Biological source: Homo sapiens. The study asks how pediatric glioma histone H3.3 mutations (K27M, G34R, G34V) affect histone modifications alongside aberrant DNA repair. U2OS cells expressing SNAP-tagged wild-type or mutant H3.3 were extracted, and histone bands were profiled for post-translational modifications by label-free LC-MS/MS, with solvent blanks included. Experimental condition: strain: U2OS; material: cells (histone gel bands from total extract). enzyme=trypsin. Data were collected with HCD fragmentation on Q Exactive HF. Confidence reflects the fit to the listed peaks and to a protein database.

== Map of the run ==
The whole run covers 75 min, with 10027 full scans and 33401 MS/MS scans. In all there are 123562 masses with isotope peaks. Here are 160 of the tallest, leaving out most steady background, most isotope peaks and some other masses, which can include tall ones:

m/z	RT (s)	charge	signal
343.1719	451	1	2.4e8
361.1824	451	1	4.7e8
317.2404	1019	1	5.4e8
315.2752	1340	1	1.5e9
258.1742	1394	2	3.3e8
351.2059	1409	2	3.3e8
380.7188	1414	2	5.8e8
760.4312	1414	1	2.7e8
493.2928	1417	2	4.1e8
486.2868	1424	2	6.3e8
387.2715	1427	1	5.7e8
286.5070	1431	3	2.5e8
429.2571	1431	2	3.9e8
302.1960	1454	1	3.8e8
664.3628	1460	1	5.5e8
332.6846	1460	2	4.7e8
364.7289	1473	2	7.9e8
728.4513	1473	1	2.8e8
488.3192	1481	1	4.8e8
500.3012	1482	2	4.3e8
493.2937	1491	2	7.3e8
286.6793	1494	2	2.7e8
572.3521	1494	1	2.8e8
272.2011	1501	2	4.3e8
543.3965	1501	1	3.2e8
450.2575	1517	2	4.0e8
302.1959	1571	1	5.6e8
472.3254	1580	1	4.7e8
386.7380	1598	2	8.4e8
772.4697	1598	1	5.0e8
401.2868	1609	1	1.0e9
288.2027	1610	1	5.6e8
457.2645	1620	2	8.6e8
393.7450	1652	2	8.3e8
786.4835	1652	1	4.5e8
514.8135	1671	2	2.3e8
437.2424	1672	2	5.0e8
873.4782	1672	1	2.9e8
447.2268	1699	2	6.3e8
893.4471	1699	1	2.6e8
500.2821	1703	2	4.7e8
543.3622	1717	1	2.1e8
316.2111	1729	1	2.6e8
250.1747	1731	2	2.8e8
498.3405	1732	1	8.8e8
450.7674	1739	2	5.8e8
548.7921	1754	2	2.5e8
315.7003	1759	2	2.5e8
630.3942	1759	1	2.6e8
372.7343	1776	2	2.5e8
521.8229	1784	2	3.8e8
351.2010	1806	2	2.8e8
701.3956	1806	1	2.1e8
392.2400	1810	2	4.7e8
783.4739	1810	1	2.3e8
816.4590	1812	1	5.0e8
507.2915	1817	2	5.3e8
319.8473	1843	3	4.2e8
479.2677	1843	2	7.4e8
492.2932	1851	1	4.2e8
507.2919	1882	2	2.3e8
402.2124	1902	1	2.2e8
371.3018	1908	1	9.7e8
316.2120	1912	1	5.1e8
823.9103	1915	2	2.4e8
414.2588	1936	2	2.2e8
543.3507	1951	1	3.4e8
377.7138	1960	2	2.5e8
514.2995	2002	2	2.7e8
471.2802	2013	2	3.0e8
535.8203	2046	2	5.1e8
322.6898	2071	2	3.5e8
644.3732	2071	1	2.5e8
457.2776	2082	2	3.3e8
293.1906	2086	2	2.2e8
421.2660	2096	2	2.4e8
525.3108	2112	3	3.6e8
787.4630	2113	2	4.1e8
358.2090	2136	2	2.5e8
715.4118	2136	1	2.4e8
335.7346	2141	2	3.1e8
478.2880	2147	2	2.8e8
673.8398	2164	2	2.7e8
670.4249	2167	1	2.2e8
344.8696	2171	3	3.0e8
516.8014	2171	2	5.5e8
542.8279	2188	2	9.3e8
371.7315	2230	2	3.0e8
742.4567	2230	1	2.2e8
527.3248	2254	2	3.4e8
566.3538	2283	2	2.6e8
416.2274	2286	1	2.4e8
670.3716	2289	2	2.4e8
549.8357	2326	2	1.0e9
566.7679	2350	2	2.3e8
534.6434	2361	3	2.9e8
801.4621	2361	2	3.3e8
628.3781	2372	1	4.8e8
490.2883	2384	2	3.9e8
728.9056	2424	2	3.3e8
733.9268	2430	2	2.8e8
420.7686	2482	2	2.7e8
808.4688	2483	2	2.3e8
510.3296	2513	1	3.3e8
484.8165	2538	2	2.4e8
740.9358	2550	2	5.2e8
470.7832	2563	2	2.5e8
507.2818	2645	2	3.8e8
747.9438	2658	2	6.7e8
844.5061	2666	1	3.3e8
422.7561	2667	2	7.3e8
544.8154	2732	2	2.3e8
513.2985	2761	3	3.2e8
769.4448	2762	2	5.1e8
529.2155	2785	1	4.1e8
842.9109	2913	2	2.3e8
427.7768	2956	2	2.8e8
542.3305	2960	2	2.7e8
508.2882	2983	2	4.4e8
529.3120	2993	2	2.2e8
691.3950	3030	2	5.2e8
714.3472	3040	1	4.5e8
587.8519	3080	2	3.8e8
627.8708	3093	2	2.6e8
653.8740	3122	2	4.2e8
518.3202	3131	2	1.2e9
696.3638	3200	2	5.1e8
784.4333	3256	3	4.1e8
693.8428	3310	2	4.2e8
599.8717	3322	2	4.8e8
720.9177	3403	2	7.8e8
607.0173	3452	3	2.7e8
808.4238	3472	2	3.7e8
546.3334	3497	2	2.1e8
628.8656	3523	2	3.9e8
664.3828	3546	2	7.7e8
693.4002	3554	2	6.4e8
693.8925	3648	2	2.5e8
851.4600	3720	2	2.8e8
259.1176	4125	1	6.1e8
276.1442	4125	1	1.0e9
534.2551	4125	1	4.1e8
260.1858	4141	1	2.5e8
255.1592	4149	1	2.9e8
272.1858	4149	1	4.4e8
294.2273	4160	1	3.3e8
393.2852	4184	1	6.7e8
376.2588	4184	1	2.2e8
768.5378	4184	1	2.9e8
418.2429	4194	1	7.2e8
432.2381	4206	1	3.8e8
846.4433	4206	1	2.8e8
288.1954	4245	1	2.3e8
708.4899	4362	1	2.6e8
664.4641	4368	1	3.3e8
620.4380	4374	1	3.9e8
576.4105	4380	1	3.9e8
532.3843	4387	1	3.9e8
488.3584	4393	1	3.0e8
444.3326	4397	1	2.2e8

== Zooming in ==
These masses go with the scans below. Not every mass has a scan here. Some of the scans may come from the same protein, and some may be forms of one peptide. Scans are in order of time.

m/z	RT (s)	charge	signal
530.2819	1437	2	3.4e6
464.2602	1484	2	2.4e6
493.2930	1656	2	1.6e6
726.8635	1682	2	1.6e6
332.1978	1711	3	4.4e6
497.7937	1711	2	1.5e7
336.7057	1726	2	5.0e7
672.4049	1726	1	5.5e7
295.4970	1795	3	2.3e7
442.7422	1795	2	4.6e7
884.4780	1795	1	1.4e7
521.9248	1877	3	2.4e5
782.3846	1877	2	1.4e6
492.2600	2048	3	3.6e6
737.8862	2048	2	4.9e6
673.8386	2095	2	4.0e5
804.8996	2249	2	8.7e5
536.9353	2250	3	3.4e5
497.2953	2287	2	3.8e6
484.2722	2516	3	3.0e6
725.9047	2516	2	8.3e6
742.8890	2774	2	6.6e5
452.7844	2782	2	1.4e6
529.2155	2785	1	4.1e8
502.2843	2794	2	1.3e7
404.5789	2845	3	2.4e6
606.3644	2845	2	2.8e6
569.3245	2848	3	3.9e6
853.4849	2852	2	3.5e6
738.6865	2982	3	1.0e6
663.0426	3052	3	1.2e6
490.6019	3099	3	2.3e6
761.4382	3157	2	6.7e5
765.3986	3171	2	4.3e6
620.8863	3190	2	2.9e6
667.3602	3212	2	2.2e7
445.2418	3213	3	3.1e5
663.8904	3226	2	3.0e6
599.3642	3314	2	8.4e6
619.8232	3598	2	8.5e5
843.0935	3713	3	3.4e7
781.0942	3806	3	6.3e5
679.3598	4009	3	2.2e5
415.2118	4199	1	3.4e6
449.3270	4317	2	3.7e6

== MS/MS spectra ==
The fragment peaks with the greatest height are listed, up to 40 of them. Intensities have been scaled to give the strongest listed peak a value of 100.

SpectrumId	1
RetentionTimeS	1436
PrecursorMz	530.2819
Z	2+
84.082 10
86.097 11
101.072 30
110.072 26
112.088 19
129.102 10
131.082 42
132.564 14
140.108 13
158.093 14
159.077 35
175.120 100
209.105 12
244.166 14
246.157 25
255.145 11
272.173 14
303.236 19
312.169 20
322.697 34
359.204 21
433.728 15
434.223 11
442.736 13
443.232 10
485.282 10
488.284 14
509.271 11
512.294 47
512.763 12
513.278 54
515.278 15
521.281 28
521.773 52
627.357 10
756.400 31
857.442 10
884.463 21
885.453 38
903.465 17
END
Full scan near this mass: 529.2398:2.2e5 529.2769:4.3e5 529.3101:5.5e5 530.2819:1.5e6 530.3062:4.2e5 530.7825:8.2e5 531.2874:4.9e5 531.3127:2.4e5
Matched peaks: y1 175.12; y3 488.28; y4^2 322.70; b2 159.08; b6 756.40; b7 885.45; y1-17 158.09; y4-17 627.36; y6-17 884.46; y6-17^2 442.74; b7-18^2 434.22; a2 131.08; precursor-18^2 521.28; precursor-17^2 521.77; immonium Q 101.07; immonium R-17 112.09
Interpretation: SAQERK[+56.0262]ER
Conf.: good
From: U3 small nucleolar ribonucleoprotein protein IMP4 (IMP4, Q96G21)

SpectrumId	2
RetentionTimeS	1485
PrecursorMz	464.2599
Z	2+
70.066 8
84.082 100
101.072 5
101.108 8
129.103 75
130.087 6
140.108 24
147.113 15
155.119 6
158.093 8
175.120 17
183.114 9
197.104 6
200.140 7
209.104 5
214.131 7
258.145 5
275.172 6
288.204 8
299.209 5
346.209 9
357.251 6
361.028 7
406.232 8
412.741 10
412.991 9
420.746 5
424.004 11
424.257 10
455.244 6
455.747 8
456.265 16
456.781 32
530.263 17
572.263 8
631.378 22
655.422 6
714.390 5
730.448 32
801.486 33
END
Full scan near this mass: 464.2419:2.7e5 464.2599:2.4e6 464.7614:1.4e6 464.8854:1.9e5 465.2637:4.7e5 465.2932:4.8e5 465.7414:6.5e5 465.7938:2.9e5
Matched peaks: y1 175.12; y6 530.26; y7 714.39; b2 214.13; y1-17 158.09; b2-17 197.10; precursor-17^2 455.75; immonium P 70.07
Interpretation: GRK[+56.0262]PGSGGR
Conf.: tentative
Alternatives: GRGGIPGTGR, speculative
From: Dr1-associated corepressor (DRAP1, Q14919), if the peptide is right

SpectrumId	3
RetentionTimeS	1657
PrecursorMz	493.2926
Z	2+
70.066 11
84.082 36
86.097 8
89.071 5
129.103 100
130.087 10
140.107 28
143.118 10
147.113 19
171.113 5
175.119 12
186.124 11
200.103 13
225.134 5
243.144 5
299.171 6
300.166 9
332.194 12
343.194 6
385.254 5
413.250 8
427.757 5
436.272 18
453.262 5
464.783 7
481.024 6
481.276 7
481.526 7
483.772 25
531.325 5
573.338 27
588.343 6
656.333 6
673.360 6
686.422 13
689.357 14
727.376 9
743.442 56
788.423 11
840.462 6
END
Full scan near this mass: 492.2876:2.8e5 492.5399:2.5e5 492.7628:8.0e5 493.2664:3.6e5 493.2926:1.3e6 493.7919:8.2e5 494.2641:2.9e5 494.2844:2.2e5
Matched peaks: y1 147.11; y4 332.19; y6 573.34; y7 686.42; y8 743.44; y9^2 436.27; y10^2 464.78; b3 243.14; b4 300.17; b5 413.25; y1-18 129.10; y1-17 130.09; y9-17^2 427.76; b3-18 225.13; a5 385.25; int. GK[+56.0262]G 299.17; immonium K-17 84.08; immonium L/I 86.10
Interpretation: GGKGLGK[+56.0262]GGAK
Conf.: good
From: Histone H4 (H4C1, P62805)

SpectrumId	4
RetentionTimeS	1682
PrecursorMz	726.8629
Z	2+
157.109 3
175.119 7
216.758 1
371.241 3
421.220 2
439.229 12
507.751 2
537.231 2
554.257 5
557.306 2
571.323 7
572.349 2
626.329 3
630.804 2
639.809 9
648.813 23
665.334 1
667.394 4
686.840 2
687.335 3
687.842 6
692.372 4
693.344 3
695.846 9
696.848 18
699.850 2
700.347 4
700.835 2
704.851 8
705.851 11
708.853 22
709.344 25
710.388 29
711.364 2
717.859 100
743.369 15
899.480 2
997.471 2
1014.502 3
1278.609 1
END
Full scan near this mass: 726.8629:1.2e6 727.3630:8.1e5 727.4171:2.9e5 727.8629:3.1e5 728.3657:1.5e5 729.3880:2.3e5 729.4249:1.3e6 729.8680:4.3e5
Matched peaks: y1 175.12; y3 439.23; y4 554.26; b3 371.24; b5 557.31; b7 743.37; b9 1014.50; b9^2 507.75; b11 1278.61; b11^2 639.81; y1-18 157.11; y3-18 421.22; y4-17 537.23; b9-17 997.47; b11-18^2 630.80; precursor-18^2 717.86
Interpretation: LTRGEADRDTYR
Conf.: firm
From: Small ribosomal subunit protein eS10 (RPS10, P46783)

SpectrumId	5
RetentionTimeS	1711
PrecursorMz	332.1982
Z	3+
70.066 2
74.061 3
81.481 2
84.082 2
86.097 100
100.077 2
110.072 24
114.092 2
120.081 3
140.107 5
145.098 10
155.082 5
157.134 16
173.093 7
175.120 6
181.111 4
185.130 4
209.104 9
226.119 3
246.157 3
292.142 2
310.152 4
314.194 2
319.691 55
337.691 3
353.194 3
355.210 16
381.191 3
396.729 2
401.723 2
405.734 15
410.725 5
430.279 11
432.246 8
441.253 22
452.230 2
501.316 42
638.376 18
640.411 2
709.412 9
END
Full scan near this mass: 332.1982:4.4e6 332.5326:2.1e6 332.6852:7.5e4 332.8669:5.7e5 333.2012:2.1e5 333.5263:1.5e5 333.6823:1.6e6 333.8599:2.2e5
Matched peaks: y1 175.12; y2 246.16; y3 430.28; y4 501.32; y5 638.38; y5^2 319.69; y6 709.41; y6^2 355.21; y7^2 405.73; y8^2 441.25; b2 185.13; y7-18^2 396.73; y8-18^2 432.25; a2 157.13; int. AT-28 145.10; int. AT-18 155.08; int. AT 173.09; int. AH 209.10; int. TAH-18 292.14; int. TAH 310.15; int. ATAH 381.19; immonium T 74.06; immonium L/I 86.10; immonium H 110.07
Interpretation: LATAHAK[+56.0262]AR
Conf.: good
From: DNA replication licensing factor MCM3 (MCM3, P25205)

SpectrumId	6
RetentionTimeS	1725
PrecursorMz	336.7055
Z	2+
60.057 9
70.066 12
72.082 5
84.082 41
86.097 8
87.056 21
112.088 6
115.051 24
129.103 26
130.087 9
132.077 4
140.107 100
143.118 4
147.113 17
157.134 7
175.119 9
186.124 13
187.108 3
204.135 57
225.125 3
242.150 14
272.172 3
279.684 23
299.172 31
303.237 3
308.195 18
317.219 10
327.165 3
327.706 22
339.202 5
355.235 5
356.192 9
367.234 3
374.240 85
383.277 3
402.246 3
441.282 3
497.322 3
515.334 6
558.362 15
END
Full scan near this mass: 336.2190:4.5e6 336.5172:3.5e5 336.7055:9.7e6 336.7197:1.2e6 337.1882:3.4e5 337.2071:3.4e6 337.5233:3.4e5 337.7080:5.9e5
Against scan 3, the neutral mass is about 313.17 Da lighter. Recurring here: scan 3's y1. Shifted by that mass, divided by the ion's charge: that scan's y9^2 to 279.68 (y5^2 here), y10^2 to 308.20 (y6^2 here).
Matched peaks: y1 147.11; y2 204.14; y3 317.22; y4 374.24; y5 558.36; y5^2 279.68; y6^2 308.20; b2 115.05; b3 299.17; b4 356.19; y1-18 129.10; y1-17 130.09; y2-18 186.12; y2-17 187.11; a2 87.06; int. GK[+56.0262] 242.15; int. K[+56.0262]GL 355.24; immonium K-17 84.08; immonium L/I 86.10
Interpretation: GGK[+56.0262]GLGK
Conf.: good
From: Histone H4 (H4C1, P62805)

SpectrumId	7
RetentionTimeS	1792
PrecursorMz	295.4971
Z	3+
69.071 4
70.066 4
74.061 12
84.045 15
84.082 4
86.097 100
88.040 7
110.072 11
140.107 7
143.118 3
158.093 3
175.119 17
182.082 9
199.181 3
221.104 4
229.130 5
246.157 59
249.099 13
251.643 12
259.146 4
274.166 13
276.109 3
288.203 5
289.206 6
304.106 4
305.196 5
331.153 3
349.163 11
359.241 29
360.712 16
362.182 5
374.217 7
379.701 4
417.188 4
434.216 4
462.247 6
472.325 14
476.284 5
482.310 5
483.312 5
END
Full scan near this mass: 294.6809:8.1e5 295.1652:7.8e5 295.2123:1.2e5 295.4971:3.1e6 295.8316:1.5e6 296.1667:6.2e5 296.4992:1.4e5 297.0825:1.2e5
Matched peaks: y1 175.12; y2 246.16; y3 359.24; y4 472.33; y5^2 305.20; y1-17 158.09; y2-17 229.13; y6-17^2 360.71; b3-64 349.16; b4-64 462.25; precursor-64^3 274.17; immonium Q-17 84.05; immonium L/I 86.10; immonium H 110.07
Interpretation: M[+15.9949]QHLIAR
Conf.: firm
From: Pyruvate kinase PKM (PKM, P14618)

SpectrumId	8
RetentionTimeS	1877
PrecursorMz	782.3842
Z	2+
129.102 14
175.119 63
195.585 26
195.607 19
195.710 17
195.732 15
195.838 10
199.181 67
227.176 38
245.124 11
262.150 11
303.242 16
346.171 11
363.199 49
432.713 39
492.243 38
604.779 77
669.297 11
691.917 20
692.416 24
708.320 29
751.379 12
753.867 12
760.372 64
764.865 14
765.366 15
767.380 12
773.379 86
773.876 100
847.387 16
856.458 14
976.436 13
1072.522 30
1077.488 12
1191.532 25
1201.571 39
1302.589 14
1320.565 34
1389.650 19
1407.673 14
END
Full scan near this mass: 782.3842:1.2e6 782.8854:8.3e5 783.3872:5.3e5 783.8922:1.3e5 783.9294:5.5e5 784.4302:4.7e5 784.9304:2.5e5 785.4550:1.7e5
Matched peaks: y1 175.12; y2 262.15; y3 363.20; y4 492.24; y6 708.32; y7^2 432.71; y10^2 604.78; y11^2 669.30; b2 227.18; b7 856.46; b9 1072.52; b10 1201.57; b12 1389.65; y2-17 245.12; y3-17 346.17; y7-17 847.39; y8-17 976.44; y9-17 1077.49; y10-17 1191.53; y11-17 1320.57; a2 199.18; precursor-18^2 773.38; precursor-17^2 773.88
Interpretation: LLENTERSEETSR
Conf.: firm
From: AN1-type zinc finger protein 3 (ZFAND3, Q9H8U3)

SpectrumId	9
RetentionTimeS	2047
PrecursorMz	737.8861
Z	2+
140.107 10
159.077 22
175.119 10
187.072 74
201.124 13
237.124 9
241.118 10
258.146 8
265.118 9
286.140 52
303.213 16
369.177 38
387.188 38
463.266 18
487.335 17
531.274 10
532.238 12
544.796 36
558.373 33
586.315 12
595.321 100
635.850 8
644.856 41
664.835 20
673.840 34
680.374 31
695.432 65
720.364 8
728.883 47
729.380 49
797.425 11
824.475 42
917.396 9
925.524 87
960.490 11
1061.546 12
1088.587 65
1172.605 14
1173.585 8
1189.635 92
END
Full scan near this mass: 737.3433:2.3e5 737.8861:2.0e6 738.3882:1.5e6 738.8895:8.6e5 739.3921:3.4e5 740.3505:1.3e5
Matched peaks: y2 303.21; y3 487.34; y4 558.37; y5 695.43; y6 824.48; y7 925.52; y7^2 463.27; y8 1088.59; y8^2 544.80; y9 1189.64; y9^2 595.32; y10^2 644.86; y11^2 680.37; b2 187.07; b3 286.14; b4 387.19; b8 917.40; b11^2 664.84; y9-17 1172.61; y9-18^2 586.32; y10-18^2 635.85; b4-18 369.18; b5-18 532.24; a2 159.08; a3 258.15; precursor-18^2 728.88; precursor-17^2 729.38; int. VT 201.12; int. TY-28 237.12; int. TY 265.12
Interpretation: DAVTYTEHAK[+56.0262]RK
Conf.: good
From: Histone H4 (H4C1, P62805)

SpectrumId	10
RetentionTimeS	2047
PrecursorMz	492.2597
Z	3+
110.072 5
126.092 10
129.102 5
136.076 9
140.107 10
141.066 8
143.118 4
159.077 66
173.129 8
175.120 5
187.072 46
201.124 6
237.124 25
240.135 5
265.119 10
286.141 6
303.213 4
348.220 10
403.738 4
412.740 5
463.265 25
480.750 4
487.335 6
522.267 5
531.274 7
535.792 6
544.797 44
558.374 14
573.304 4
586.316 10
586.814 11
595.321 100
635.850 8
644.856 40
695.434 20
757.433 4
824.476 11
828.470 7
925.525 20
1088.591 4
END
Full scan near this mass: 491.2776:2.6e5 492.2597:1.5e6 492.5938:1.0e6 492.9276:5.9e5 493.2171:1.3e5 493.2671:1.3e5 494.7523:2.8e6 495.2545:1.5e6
The same neutral mass as scan 9, at another charge and at about the same time. Recurring here: that scan's y5, y6, y7, y7^2, y8, y8^2, y9^2 and y10^2.
Matched peaks: y2 303.21; y3 487.34; y4 558.37; y5 695.43; y5^2 348.22; y6 824.48; y6^2 412.74; y7 925.53; y7^2 463.27; y8 1088.59; y8^2 544.80; y9^2 595.32; y10^2 644.86; b2 187.07; b3 286.14; y1-18 129.10; y6-18^2 403.74; y8-18^2 535.79; y9-18^2 586.32; y9-17^2 586.81; y10-18^2 635.85; a2 159.08; int. VT-28 173.13; int. VT 201.12; int. TY-28 237.12; int. TY 265.12; int. EHAK[+56.0262] 522.27; immonium H 110.07; immonium Y 136.08
Interpretation: DAVTYTEHAK[+56.0262]RK
Conf.: good
From: Histone H4 (H4C1, P62805)

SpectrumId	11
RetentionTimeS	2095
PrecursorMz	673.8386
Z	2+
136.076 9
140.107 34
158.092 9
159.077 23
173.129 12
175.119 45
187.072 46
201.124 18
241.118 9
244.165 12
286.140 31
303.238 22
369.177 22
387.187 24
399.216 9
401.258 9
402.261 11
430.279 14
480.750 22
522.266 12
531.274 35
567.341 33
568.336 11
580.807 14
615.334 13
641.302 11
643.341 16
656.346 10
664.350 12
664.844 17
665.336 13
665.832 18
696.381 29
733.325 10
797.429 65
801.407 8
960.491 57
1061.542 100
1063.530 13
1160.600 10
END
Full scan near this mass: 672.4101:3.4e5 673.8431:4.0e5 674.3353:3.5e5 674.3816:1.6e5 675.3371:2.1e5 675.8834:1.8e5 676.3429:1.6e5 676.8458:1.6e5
Compared with scan 10, this peptide measures about 128.09 Da lighter. The peaks in common include scan 10's b2 and b3. Shifted by that mass: scan 10's y2 to 175.12 (y1 here), y4 to 430.28 (y3 here), y5 to 567.34 (y4 here), y6 to 696.38 (y5 here), y7 to 797.43 (y6 here).
Matched peaks: y1 175.12; y3 430.28; y4 567.34; y5 696.38; y6 797.43; y6^2 399.22; y7 960.49; y7^2 480.75; y8 1061.54; y8^2 531.27; y9 1160.60; y9^2 580.81; b2 187.07; b3 286.14; b4 387.19; y1-17 158.09; y8-18^2 522.27; b4-18 369.18; a2 159.08; int. VT-28 173.13; int. VT 201.12; immonium Y 136.08
Interpretation: DAVTYTEHAK[+56.0262]R
Conf.: good
From: Histone H4 (H4C1, P62805)

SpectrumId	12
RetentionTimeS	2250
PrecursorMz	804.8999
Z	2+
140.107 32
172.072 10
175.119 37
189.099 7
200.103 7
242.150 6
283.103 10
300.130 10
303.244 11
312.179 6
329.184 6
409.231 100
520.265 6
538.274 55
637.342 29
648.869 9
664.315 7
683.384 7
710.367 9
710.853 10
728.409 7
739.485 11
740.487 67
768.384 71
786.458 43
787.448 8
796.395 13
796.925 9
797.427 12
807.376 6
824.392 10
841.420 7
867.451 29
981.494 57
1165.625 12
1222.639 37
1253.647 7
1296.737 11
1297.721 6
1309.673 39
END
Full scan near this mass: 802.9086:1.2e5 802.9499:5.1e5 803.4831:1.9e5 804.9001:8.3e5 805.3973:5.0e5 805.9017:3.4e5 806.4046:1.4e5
Matched peaks: y1 175.12; y2 312.18; y3 409.23; y4 538.27; y5 637.34; y6 768.38; y7 867.45; y8 981.49; y9 1165.63; y10 1222.64; y11 1309.67; b2 172.07; b3 300.13; b8 841.42; y4-18 520.27; y12-18^2 710.37; y12-17^2 710.85; b3-17 283.10; b8-17 824.39; precursor-17^2 796.40; int. GK[+56.0262] 242.15; int. SGK[+56.0262] 329.18
Interpretation: GNQSGK[+56.0262]NVMVEPHR
Conf.: good
From: rRNA 2'-O-methyltransferase fibrillarin (FBL, P22087)

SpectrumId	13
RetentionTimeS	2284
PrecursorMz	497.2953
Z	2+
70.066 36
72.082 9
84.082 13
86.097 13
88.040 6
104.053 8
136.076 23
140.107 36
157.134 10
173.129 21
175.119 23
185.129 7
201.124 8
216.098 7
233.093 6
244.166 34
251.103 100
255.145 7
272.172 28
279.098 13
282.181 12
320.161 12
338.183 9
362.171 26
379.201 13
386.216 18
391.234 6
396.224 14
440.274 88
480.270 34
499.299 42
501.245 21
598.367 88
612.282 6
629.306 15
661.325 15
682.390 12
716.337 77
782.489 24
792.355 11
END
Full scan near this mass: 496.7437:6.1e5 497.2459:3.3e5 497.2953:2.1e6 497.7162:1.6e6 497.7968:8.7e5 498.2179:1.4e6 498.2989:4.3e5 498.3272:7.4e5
Matched peaks: y1 175.12; y2 272.17; y3 386.22; y4 499.30; y5 598.37; y6 782.49; y7^2 440.27; b3 396.22; y2-17 255.15; b3-17 379.20; int. PK[+56.0262] 282.18; immonium P 70.07; immonium V 72.08; immonium L/I 86.10
Interpretation: NPK[+56.0262]VLNPR
Conf.: good
From: RNA-binding protein NOB1 (NOB1, Q9ULX3)

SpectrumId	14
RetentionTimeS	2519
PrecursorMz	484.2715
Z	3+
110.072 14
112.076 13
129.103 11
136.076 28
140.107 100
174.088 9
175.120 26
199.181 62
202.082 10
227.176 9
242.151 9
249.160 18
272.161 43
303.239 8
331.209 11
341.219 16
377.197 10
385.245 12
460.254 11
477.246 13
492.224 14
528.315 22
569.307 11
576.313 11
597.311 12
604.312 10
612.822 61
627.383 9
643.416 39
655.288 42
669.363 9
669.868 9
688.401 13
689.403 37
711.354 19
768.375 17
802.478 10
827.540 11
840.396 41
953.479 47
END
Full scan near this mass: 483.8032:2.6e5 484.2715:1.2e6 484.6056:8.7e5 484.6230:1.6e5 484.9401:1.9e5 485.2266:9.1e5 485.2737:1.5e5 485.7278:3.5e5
Matched peaks: y1 175.12; y3 331.21; y4 460.25; y5 597.31; y6 711.35; y7 840.40; y8 953.48; y8^2 477.25; y9^2 569.31; y10^2 612.82; y11^2 669.36; b2 227.18; y10-17^2 604.31; a2 199.18; int. SK[+56.0262] 272.16; int. ISK[+56.0262] 385.25; immonium H 110.07; y11^2+i 669.87
Interpretation: IISK[+56.0262]IENHEGVR
Conf.: good
From: Pyruvate kinase PKM (PKM, P14618)

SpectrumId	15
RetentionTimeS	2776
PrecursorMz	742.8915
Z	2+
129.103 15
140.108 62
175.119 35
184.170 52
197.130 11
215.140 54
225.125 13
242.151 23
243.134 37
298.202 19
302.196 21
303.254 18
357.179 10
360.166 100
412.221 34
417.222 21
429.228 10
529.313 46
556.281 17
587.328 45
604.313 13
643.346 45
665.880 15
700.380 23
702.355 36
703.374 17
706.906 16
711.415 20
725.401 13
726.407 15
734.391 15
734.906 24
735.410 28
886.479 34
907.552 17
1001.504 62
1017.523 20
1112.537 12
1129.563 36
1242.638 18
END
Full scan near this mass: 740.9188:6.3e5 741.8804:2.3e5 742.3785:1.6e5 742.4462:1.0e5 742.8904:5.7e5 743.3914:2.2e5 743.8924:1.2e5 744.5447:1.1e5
Matched peaks: y1 175.12; y3 417.22; y5 587.33; y6 702.36; y7 886.48; y8 1001.50; y9 1129.56; y10 1242.64; b2 243.13; y9-17 1112.54; y9-18^2 556.28; b2-18 225.13; a2 215.14; int. LQD 357.18
Interpretation: EILQDK[+56.0262]DGLNQR
Conf.: good
From: Nucleolar protein 6 (NOL6, Q9H6R4)

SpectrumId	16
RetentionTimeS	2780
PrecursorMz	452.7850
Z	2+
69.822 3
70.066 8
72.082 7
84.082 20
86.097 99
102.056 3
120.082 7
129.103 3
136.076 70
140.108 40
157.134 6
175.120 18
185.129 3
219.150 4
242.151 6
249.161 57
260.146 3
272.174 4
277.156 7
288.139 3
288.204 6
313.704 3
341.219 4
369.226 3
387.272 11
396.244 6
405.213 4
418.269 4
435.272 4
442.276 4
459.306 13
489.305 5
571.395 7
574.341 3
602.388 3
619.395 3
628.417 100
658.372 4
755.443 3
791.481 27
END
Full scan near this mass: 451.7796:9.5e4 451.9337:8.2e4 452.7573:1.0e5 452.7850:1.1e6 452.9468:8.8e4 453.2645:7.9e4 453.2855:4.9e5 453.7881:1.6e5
Matched peaks: y1 175.12; y2 288.20; y3 387.27; y4 571.40; y5 628.42; y6 791.48; y6^2 396.24; b2 277.16; a2 249.16; int. GK[+56.0262] 242.15; int. GK[+56.0262]V 341.22; int. YGK[+56.0262] 405.21; immonium V 72.08; immonium L/I 86.10; immonium Y 136.08
Interpretation: LYGK[+56.0262]VLR
Conf.: good
From: Polypyrimidine tract-binding protein 3 (PTBP3, O95758)

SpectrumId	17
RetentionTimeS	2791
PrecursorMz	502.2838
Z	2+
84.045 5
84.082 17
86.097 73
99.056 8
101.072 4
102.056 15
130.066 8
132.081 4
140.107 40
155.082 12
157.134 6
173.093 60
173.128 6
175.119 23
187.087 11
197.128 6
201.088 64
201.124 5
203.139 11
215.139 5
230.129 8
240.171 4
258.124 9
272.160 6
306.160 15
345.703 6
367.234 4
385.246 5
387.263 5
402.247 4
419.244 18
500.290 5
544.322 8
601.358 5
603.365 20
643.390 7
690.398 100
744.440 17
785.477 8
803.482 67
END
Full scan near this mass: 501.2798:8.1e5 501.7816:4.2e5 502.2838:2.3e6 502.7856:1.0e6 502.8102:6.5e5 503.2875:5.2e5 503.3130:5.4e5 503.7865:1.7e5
Matched peaks: y1 175.12; y2 306.16; y3 419.24; y4 603.37; y5 690.40; y5^2 345.70; y6 803.48; y6^2 402.25; b2 201.09; y6-18 785.48; a2 173.09; int. IS-28 173.13; int. IS 201.12; int. SK[+56.0262] 272.16; int. ISK[+56.0262]-18 367.23; int. ISK[+56.0262] 385.25; immonium E-18 84.05; immonium L/I 86.10; immonium E 102.06
Interpretation: AEISK[+56.0262]IMR
Conf.: good
From: OCIA domain-containing protein 2 (OCIAD2, Q56VL3)

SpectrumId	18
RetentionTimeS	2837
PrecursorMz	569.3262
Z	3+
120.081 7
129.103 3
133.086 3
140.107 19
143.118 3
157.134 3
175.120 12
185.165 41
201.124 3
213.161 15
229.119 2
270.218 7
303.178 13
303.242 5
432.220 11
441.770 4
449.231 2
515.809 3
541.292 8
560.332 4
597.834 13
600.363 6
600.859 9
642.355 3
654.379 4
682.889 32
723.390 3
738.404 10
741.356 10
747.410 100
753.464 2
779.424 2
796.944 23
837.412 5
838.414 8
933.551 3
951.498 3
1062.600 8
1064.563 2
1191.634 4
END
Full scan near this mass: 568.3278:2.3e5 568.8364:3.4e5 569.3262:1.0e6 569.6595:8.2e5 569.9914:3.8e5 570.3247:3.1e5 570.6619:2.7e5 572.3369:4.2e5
Matched peaks: y1 175.12; y2 303.18; y3 432.22; y6 741.36; y7^2 449.23; y8^2 541.29; y9^2 597.83; y10^2 654.38; y11^2 682.89; y12^2 747.41; y13^2 796.94; b2 213.16; y12-18^2 738.40; a2 185.17; int. VE-28 201.12; int. VE 229.12
Interpretation: IVEGILK[+56.0262]RPPDEQR
Conf.: good
From: Elongin-B (ELOB, Q15370)

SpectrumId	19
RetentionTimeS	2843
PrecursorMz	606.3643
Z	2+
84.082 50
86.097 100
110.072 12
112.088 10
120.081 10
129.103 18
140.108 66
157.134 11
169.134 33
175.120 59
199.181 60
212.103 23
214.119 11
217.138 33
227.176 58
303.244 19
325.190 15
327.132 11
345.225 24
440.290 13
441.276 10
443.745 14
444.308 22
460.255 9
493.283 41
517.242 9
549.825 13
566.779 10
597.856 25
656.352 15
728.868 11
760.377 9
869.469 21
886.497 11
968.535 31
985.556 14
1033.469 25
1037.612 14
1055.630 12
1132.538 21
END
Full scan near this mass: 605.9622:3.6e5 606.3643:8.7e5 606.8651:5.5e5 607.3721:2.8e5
Matched peaks: y1 175.12; y3 444.31; y7 886.50; y7^2 443.75; y8 985.56; y8^2 493.28; y9^2 549.83; b2 227.18; b4 440.29; b9 1037.61; y5-17 656.35; y7-17 869.47; y8-17 968.54; a2 199.18; precursor-17^2 597.86; int. VN 214.12; immonium L/I 86.10; immonium R-17 112.09
Interpretation: LIVNVNDLRR
Conf.: firm
From: DNA replication licensing factor MCM3 (MCM3, P25205)
Probable co-eluting peptide: IMDPNIVGSEHYDVAR (3+), giving y3 345.23; y4 460.26; y6 760.38; y9 1033.47; y10 1132.54

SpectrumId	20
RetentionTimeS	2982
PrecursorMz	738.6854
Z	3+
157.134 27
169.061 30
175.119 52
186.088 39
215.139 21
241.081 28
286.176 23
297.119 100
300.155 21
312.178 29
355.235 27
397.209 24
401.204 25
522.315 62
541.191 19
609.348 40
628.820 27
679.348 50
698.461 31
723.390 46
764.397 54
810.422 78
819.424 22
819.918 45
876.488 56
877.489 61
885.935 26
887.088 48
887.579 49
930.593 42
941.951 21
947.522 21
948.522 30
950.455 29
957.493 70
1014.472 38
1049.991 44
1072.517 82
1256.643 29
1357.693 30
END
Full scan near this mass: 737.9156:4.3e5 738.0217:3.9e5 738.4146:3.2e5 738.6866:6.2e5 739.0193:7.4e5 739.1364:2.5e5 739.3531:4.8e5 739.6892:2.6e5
Matched peaks: y1 175.12; y2 312.18; y4 522.32; y5 609.35; y6 723.39; y7 810.42; y8 957.49; y9 1072.52; y10 1256.64; y10^2 628.82; y11 1357.69; y11^2 679.35; y13^2 764.40; y15^2 885.94; y16^2 950.46; y14-18^2 819.42; y14-17^2 819.92; y16-17^2 941.95; b2-18 169.06; b3-18 297.12; b5-18 541.19; int. GQ 186.09; int. LT 215.14; int. TK[+56.0262] 286.18; int. K[+56.0262]D 300.16; int. TK[+56.0262]D 401.20
Interpretation: EGQEDQGLTK[+56.0262]DFSNSPLHR
Conf.: good
From: Polypyrimidine tract-binding protein 3 (PTBP3, O95758)

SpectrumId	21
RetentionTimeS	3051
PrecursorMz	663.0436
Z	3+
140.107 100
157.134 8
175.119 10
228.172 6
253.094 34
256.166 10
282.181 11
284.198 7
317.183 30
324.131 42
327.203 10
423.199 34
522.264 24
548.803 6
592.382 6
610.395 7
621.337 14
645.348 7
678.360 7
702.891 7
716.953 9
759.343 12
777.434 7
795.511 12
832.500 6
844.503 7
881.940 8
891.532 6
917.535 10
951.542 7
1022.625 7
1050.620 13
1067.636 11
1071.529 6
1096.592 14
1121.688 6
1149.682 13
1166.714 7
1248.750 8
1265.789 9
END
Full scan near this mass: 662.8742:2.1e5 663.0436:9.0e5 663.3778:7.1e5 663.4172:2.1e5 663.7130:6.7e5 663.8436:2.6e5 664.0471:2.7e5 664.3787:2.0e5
Matched peaks: y2 317.18; y7 891.53; y14^2 832.50; b2 253.09; b3 324.13; b4 423.20; b5 522.26; b6 621.34; b7 678.36; b8 777.43; b10 1096.59; b10^2 548.80; int. VVG 256.17; int. PK[+56.0262] 282.18; int. K[+56.0262]V 284.20
Interpretation: DHAVVVGVYRPPPK[+56.0262]VK[+56.0262]N
Conf.: good
From: rRNA 2'-O-methyltransferase fibrillarin (FBL, P22087)

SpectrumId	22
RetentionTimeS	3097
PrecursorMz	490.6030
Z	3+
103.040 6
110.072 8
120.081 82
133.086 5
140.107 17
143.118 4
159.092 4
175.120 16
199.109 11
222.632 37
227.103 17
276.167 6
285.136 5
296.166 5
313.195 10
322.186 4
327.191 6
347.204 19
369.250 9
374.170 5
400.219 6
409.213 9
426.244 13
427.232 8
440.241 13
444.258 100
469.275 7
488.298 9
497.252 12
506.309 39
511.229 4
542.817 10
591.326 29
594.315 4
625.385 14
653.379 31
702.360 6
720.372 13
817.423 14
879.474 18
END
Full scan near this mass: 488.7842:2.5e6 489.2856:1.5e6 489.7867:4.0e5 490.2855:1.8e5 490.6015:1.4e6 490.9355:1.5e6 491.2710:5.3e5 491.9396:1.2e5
Matched peaks: y1 175.12; y2 276.17; y3 347.20; y4 444.26; y4^2 222.63; y5 591.33; y5^2 296.17; y6 720.37; y7 817.42; y7^2 409.21; b2 369.25; b3 506.31; b4 653.38; b4^2 327.19; b6 879.47; b6^2 440.24; y4-18 426.24; y4-17 427.23; y6-18 702.36; b3-18 488.30; a4 625.39; int. PE-28 199.11; int. PE 227.10; int. HF 285.14; int. K[+56.0262]H 322.19; int. FPE 374.17; int. HFPE 511.23; immonium H 110.07; immonium F 120.08
Interpretation: K[+56.0262]K[+56.0262]HFPEFPATR
Conf.: fair
Alternatives: [+56.0262]-KK[+56.0262]HFPEFPATR, speculative
From: Coiled-coil domain-containing protein 50 (CCDC50, Q8IVM0)

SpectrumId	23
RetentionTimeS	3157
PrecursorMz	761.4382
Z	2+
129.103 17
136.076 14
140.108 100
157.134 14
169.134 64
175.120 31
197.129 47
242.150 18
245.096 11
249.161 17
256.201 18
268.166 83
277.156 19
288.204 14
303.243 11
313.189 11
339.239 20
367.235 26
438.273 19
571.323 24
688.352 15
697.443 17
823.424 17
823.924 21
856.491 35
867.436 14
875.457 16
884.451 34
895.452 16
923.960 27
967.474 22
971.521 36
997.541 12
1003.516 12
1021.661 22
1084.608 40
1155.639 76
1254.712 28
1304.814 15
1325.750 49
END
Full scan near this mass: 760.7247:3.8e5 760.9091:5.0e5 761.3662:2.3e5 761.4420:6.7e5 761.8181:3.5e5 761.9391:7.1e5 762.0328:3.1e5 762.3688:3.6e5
Matched peaks: y1 175.12; y2 288.20; y5 571.32; y7 856.49; y8 971.52; y9 1084.61; y10 1155.64; y11 1254.71; y12 1325.75; b2 197.13; b3 268.17; b4 367.24; b5 438.27; a2 169.13; a4 339.24; int. K[+56.0262]G 242.15
Interpretation: PVAVALDTK[+56.0262]GPEIR
Conf.: good
From: Pyruvate kinase PKM (PKM, P14618)

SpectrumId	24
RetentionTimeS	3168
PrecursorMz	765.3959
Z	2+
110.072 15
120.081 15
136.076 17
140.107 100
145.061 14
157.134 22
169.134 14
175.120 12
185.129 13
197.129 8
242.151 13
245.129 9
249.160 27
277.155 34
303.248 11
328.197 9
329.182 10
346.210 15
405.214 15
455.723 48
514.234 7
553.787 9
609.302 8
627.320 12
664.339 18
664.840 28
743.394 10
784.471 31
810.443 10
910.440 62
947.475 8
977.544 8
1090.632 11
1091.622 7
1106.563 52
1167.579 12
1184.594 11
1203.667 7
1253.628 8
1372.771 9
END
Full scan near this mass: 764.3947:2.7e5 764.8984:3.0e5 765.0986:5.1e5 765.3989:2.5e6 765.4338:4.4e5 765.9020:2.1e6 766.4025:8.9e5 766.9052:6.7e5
Matched peaks: y1 175.12; y4 514.23; y7 910.44; y7^2 455.72; y9 1106.56; y9^2 553.79; y10 1253.63; y10^2 627.32; b2 277.16; a2 249.16; int. PV-28 169.13; int. PV 197.13; int. FP 245.13; immonium H 110.07; immonium F 120.08; immonium Y 136.08
Interpretation: YLFPVPK[+56.0262]DDSHR
Conf.: tentative
From: U3 small nucleolar ribonucleoprotein protein IMP4 (IMP4, Q96G21), if the peptide is right

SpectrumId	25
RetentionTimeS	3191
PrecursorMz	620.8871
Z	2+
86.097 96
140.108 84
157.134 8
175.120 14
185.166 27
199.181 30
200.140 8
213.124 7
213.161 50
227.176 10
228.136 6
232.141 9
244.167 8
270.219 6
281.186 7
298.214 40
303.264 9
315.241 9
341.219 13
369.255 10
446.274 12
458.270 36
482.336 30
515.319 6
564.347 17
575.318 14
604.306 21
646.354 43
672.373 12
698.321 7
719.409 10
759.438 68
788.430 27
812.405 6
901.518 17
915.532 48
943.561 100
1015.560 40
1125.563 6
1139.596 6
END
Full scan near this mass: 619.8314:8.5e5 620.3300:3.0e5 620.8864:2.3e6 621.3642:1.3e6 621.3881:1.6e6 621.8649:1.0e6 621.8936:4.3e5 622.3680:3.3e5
Matched peaks: y1 175.12; y2 232.14; y4 446.27; y5 575.32; y6 646.35; y7 759.44; y8 943.56; y9^2 564.35; b2 298.21; b3 482.34; b2-17 281.19; a2 270.22; immonium L/I 86.10
Interpretation: LK[+56.0262]K[+56.0262]LAETLGR
Conf.: good
From: LIM and senescent cell antigen-like-containing domain protein 1 (LIMS1, P48059)

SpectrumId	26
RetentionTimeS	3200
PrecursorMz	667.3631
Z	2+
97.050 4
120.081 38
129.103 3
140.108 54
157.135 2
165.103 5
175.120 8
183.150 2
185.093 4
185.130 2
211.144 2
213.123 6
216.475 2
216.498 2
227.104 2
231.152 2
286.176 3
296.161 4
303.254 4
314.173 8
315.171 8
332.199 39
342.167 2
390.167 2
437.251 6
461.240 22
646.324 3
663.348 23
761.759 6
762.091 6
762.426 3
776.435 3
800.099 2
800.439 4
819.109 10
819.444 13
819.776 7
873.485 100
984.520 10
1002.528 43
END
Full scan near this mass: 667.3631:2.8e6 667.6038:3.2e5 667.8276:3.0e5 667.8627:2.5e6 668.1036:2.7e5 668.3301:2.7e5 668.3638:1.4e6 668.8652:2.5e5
Matched peaks: y1 175.12; y3 437.25; y5 663.35; y6 776.44; y7 873.49; y8 1002.53; b2 332.20; b3 461.24; y5-17 646.32; y8-18 984.52; b2-17 315.17; int. PL-28 183.15; int. PL 211.14; int. EP 227.10; int. K[+56.0262]E-28 286.18; int. K[+56.0262]E-18 296.16; int. K[+56.0262]E 314.17; int. PEY 390.17; immonium F 120.08
Interpretation: FK[+56.0262]EPLPEYVR
Conf.: good
From: RNA-binding protein NOB1 (NOB1, Q9ULX3)

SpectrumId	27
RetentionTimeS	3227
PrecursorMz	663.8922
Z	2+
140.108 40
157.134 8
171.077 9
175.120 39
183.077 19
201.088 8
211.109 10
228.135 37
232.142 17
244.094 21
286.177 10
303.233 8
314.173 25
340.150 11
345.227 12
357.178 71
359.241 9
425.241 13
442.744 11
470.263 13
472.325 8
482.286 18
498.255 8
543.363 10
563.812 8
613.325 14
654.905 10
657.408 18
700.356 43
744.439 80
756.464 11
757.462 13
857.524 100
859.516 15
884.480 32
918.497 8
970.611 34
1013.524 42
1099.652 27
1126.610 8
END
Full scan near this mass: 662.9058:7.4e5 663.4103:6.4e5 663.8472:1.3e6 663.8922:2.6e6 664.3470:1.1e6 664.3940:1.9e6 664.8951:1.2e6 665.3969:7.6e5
Matched peaks: y1 175.12; y2 359.24; y3 472.33; y4 543.36; y5 657.41; y6 744.44; y7 857.52; y8 970.61; y9 1099.65; b2 228.14; b3 357.18; b4 470.26; b2-17 211.11; b3-17 340.15; int. NE 244.09
Interpretation: INEILSNALK[+56.0262]R
Conf.: good
From: Heterogeneous nuclear ribonucleoprotein M (HNRNPM, P52272)

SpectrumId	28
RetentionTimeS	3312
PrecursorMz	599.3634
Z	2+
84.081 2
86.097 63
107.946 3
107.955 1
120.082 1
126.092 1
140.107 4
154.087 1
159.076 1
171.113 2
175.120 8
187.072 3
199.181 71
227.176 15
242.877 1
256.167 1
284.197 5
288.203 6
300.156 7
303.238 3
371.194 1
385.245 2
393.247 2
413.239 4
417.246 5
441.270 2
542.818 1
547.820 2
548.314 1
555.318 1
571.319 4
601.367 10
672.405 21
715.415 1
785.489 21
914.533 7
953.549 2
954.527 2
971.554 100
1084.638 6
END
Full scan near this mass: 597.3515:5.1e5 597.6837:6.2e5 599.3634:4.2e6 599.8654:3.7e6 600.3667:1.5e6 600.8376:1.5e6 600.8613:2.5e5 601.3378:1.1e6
Matched peaks: y1 175.12; y2 288.20; y3 417.25; y4 601.37; y5 672.41; y6 785.49; y6^2 393.25; y7 914.53; y8 971.55; y9 1084.64; y9^2 542.82; b2 227.18; b3 284.20; b4 413.24; y8-18 953.55; y8-17 954.53; a2 199.18; a4 385.25; int. GE-28 159.08; int. IG 171.11; int. GE 187.07; int. AK[+56.0262] 256.17; int. IGE 300.16; int. GELA 371.19; immonium L/I 86.10
Interpretation: LIGELAK[+56.0262]EIR
Conf.: good
From: Protein S100-A13 (S100A13, Q99584)

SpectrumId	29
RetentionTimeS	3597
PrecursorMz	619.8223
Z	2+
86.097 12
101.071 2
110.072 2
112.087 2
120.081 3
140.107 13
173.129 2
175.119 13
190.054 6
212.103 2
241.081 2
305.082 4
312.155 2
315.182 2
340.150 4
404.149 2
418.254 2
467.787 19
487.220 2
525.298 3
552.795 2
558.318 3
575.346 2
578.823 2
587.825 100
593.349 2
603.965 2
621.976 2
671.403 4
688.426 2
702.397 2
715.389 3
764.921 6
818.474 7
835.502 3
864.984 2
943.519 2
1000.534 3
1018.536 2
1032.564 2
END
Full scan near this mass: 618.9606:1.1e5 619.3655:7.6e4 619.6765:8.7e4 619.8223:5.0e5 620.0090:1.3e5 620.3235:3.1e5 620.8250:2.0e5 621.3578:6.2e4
Matched peaks: y1 175.12; y4 575.35; y5 688.43; y6 835.50; y6^2 418.25; y7^2 467.79; y8^2 525.30; b1 190.05; b2 305.08; b3 404.15; y4-17 558.32; y5-17 671.40; y6-17 818.47; y8-17 1032.56; b2-64 241.08; b3-64 340.15; b4-64 487.22; b8-64 1000.53; precursor-64^2 587.83; immonium L/I 86.10; immonium R-17 112.09; immonium F 120.08
Interpretation: [+42.0106]-M[+15.9949]DVFLMIRR
Conf.: firm
From: Elongin-B (ELOB, Q15370)

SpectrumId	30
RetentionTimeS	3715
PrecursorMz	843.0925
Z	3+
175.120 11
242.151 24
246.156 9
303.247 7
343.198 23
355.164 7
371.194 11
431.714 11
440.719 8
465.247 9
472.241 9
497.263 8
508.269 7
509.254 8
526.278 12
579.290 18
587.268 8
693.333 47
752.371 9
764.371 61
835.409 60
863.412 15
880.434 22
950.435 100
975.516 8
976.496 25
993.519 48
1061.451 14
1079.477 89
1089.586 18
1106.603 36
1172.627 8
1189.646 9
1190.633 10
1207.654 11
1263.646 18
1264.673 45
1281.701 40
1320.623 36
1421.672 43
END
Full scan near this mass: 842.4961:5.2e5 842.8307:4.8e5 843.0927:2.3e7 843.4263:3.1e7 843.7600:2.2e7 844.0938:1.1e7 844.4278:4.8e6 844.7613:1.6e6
Matched peaks: y1 175.12; y8 993.52; y8^2 497.26; b5 472.24; y8-18 975.52; y8-17 976.50
Interpretation: ADLTAEMISAPLGDFRHTMHVGR as its M+2 isotope
Conf.: speculative
Alternatives: DNIGRSQPSPQAGLAGPGPAGYSTAR as its M+2 isotope, speculative
From: Cdc42 effector protein 4 (CDC42EP4, Q9H3Q1), if the peptide is right

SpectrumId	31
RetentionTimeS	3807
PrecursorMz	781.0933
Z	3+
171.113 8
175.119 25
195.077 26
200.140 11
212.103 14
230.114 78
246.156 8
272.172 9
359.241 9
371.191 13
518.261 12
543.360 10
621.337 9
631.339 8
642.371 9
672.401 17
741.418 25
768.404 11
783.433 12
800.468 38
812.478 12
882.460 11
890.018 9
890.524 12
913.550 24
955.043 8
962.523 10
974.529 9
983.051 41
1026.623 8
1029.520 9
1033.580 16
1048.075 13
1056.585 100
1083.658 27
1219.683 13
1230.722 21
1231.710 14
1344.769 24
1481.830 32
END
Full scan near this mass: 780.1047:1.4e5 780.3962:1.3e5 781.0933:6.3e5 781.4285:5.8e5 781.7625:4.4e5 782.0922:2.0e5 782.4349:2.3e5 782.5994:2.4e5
Matched peaks: y1 175.12; y2 246.16; y3 359.24; y4 543.36; y5 672.40; y6 800.47; y7 913.55; y8 1026.62; y9 1083.66; y10 1230.72; y11 1344.77; y12 1481.83; y12^2 741.42; y14^2 890.02; y16^2 983.05; y17^2 1056.59; b2 230.11; y6-17 783.43; y16-17^2 974.53; y17-17^2 1048.08; b2-18 212.10; int. GL 171.11; int. GEK[+56.0262] 371.19; int. FGEK[+56.0262] 518.26; y14^2+i 890.52
Interpretation: TQFGEK[+56.0262]IHNFGLIQEK[+56.0262]LAR
Conf.: good
From: Very long-chain specific acyl-CoA dehydrogenase, mitochondrial (ACADVL, P49748)

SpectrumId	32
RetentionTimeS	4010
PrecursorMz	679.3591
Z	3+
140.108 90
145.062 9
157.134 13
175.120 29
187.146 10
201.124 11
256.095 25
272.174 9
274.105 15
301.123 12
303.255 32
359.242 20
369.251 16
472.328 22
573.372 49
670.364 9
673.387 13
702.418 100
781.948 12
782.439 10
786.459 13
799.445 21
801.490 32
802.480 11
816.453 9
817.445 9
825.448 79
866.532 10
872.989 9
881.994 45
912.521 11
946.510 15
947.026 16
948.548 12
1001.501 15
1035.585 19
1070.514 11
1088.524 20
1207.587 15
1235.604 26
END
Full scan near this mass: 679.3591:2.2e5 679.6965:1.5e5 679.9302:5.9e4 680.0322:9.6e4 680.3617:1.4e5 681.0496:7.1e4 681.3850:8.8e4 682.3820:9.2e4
Matched peaks: y1 175.12; y2 359.24; y3 472.33; y4 573.37; y5 702.42; y6 801.49; y7 948.55; y8 1035.59; y13^2 825.45; y14^2 881.99; y15^2 946.51; b2 145.06; b3 274.11; b9 1001.50; b10 1088.52; b11 1235.60; y13-18^2 816.45; y14-18^2 872.99; b3-18 256.10; b10-18 1070.51; int. LS 201.12
Interpretation: GSELSERIESFVETLK[+56.0262]R
Conf.: good
From: Translation initiation factor eIF2B subunit beta (EIF2B2, P49770)

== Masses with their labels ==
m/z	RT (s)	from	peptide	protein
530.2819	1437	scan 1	SAQERK[+56.0262]ER	IMP4
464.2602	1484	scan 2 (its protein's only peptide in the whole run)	GRK[+56.0262]PGSGGR (only a guess)	DRAP1, if the peptide is right (rests on one peptide)
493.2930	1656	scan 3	GGKGLGK[+56.0262]GGAK	H4C1
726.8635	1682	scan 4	LTRGEADRDTYR	RPS10
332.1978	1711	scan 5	LATAHAK[+56.0262]AR	MCM3
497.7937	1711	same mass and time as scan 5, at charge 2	LATAHAK[+56.0262]AR	MCM3
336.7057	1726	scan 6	GGK[+56.0262]GLGK	H4C1
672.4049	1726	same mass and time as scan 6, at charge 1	GGK[+56.0262]GLGK	H4C1
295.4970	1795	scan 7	M[+15.9949]QHLIAR	PKM
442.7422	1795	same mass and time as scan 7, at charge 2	M[+15.9949]QHLIAR	PKM
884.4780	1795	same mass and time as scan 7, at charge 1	M[+15.9949]QHLIAR	PKM
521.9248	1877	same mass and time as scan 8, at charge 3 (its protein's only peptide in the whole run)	LLENTERSEETSR	ZFAND3 (rests on one peptide)
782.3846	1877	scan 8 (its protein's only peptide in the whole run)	LLENTERSEETSR	ZFAND3 (rests on one peptide)
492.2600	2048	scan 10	DAVTYTEHAK[+56.0262]RK	H4C1
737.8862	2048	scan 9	DAVTYTEHAK[+56.0262]RK	H4C1
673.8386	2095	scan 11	DAVTYTEHAK[+56.0262]R	H4C1
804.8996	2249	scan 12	GNQSGK[+56.0262]NVMVEPHR	FBL
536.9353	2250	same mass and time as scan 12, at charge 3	GNQSGK[+56.0262]NVMVEPHR	FBL
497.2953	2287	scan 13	NPK[+56.0262]VLNPR	NOB1
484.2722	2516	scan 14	IISK[+56.0262]IENHEGVR	PKM
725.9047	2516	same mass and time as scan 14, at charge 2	IISK[+56.0262]IENHEGVR	PKM
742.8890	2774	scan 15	EILQDK[+56.0262]DGLNQR	NOL6
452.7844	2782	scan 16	LYGK[+56.0262]VLR	PTBP3
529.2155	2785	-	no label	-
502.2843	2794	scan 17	AEISK[+56.0262]IMR	OCIAD2
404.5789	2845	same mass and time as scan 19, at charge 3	LIVNVNDLRR	MCM3
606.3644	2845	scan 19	LIVNVNDLRR	MCM3
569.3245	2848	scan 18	IVEGILK[+56.0262]RPPDEQR	ELOB
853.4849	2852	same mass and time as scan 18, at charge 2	IVEGILK[+56.0262]RPPDEQR	ELOB
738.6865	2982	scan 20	EGQEDQGLTK[+56.0262]DFSNSPLHR	PTBP3
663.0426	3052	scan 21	DHAVVVGVYRPPPK[+56.0262]VK[+56.0262]N	FBL
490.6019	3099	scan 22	K[+56.0262]K[+56.0262]HFPEFPATR (site uncertain)	CCDC50
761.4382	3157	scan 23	PVAVALDTK[+56.0262]GPEIR	PKM
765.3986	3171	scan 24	YLFPVPK[+56.0262]DDSHR (only a guess)	IMP4, if the peptide is right
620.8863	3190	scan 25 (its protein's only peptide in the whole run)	LK[+56.0262]K[+56.0262]LAETLGR	LIMS1 (rests on one peptide)
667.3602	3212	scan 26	FK[+56.0262]EPLPEYVR	NOB1
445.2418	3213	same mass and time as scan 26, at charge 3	FK[+56.0262]EPLPEYVR	NOB1
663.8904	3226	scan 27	INEILSNALK[+56.0262]R	HNRNPM
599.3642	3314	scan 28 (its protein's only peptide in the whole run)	LIGELAK[+56.0262]EIR	S100A13 (rests on one peptide)
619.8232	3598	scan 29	[+42.0106]-M[+15.9949]DVFLMIRR	ELOB
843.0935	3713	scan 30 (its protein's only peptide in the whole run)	ADLTAEMISAPLGDFRHTMHVGR as its M+2 isotope (only a guess)	CDC42EP4, if the peptide is right (rests on one peptide)
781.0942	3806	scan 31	TQFGEK[+56.0262]IHNFGLIQEK[+56.0262]LAR	ACADVL
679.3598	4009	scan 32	GSELSERIESFVETLK[+56.0262]R	EIF2B2
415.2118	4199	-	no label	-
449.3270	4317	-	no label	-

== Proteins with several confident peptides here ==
- Scans 3, 6, 9, 10 and 11: 4 peptides of Histone H4 (H4C1, P62805). These scans cover residues 7-17 and 69-80 of its 103 residues.
- Scans 5 and 19: 2 peptides of DNA replication licensing factor MCM3 (MCM3, P25205). These scans cover residues 47-56 and 624-632 of its 808 residues.
- Scans 7, 14 and 23: 3 peptides of Pyruvate kinase PKM (PKM, P14618). These scans cover residues 107-120, 267-278 and 377-383 of its 531 residues.
- Scans 12 and 21: 2 peptides of rRNA 2'-O-methyltransferase fibrillarin (FBL, P22087). These scans cover residues 79-92 and 305-321 of its 321 residues.
- Scans 13 and 26: 2 peptides of RNA-binding protein NOB1 (NOB1, Q9ULX3). These scans cover residues 55-64 and 313-320 of its 412 residues.
- Scans 16 and 20: 2 peptides of Polypyrimidine tract-binding protein 3 (PTBP3, O95758). These scans cover residues 420-426 and 440-458 of its 552 residues.
- Scans 18 and 29: 2 peptides of Elongin-B (ELOB, Q15370). These scans cover residues 1-9 and 30-43 of its 118 residues.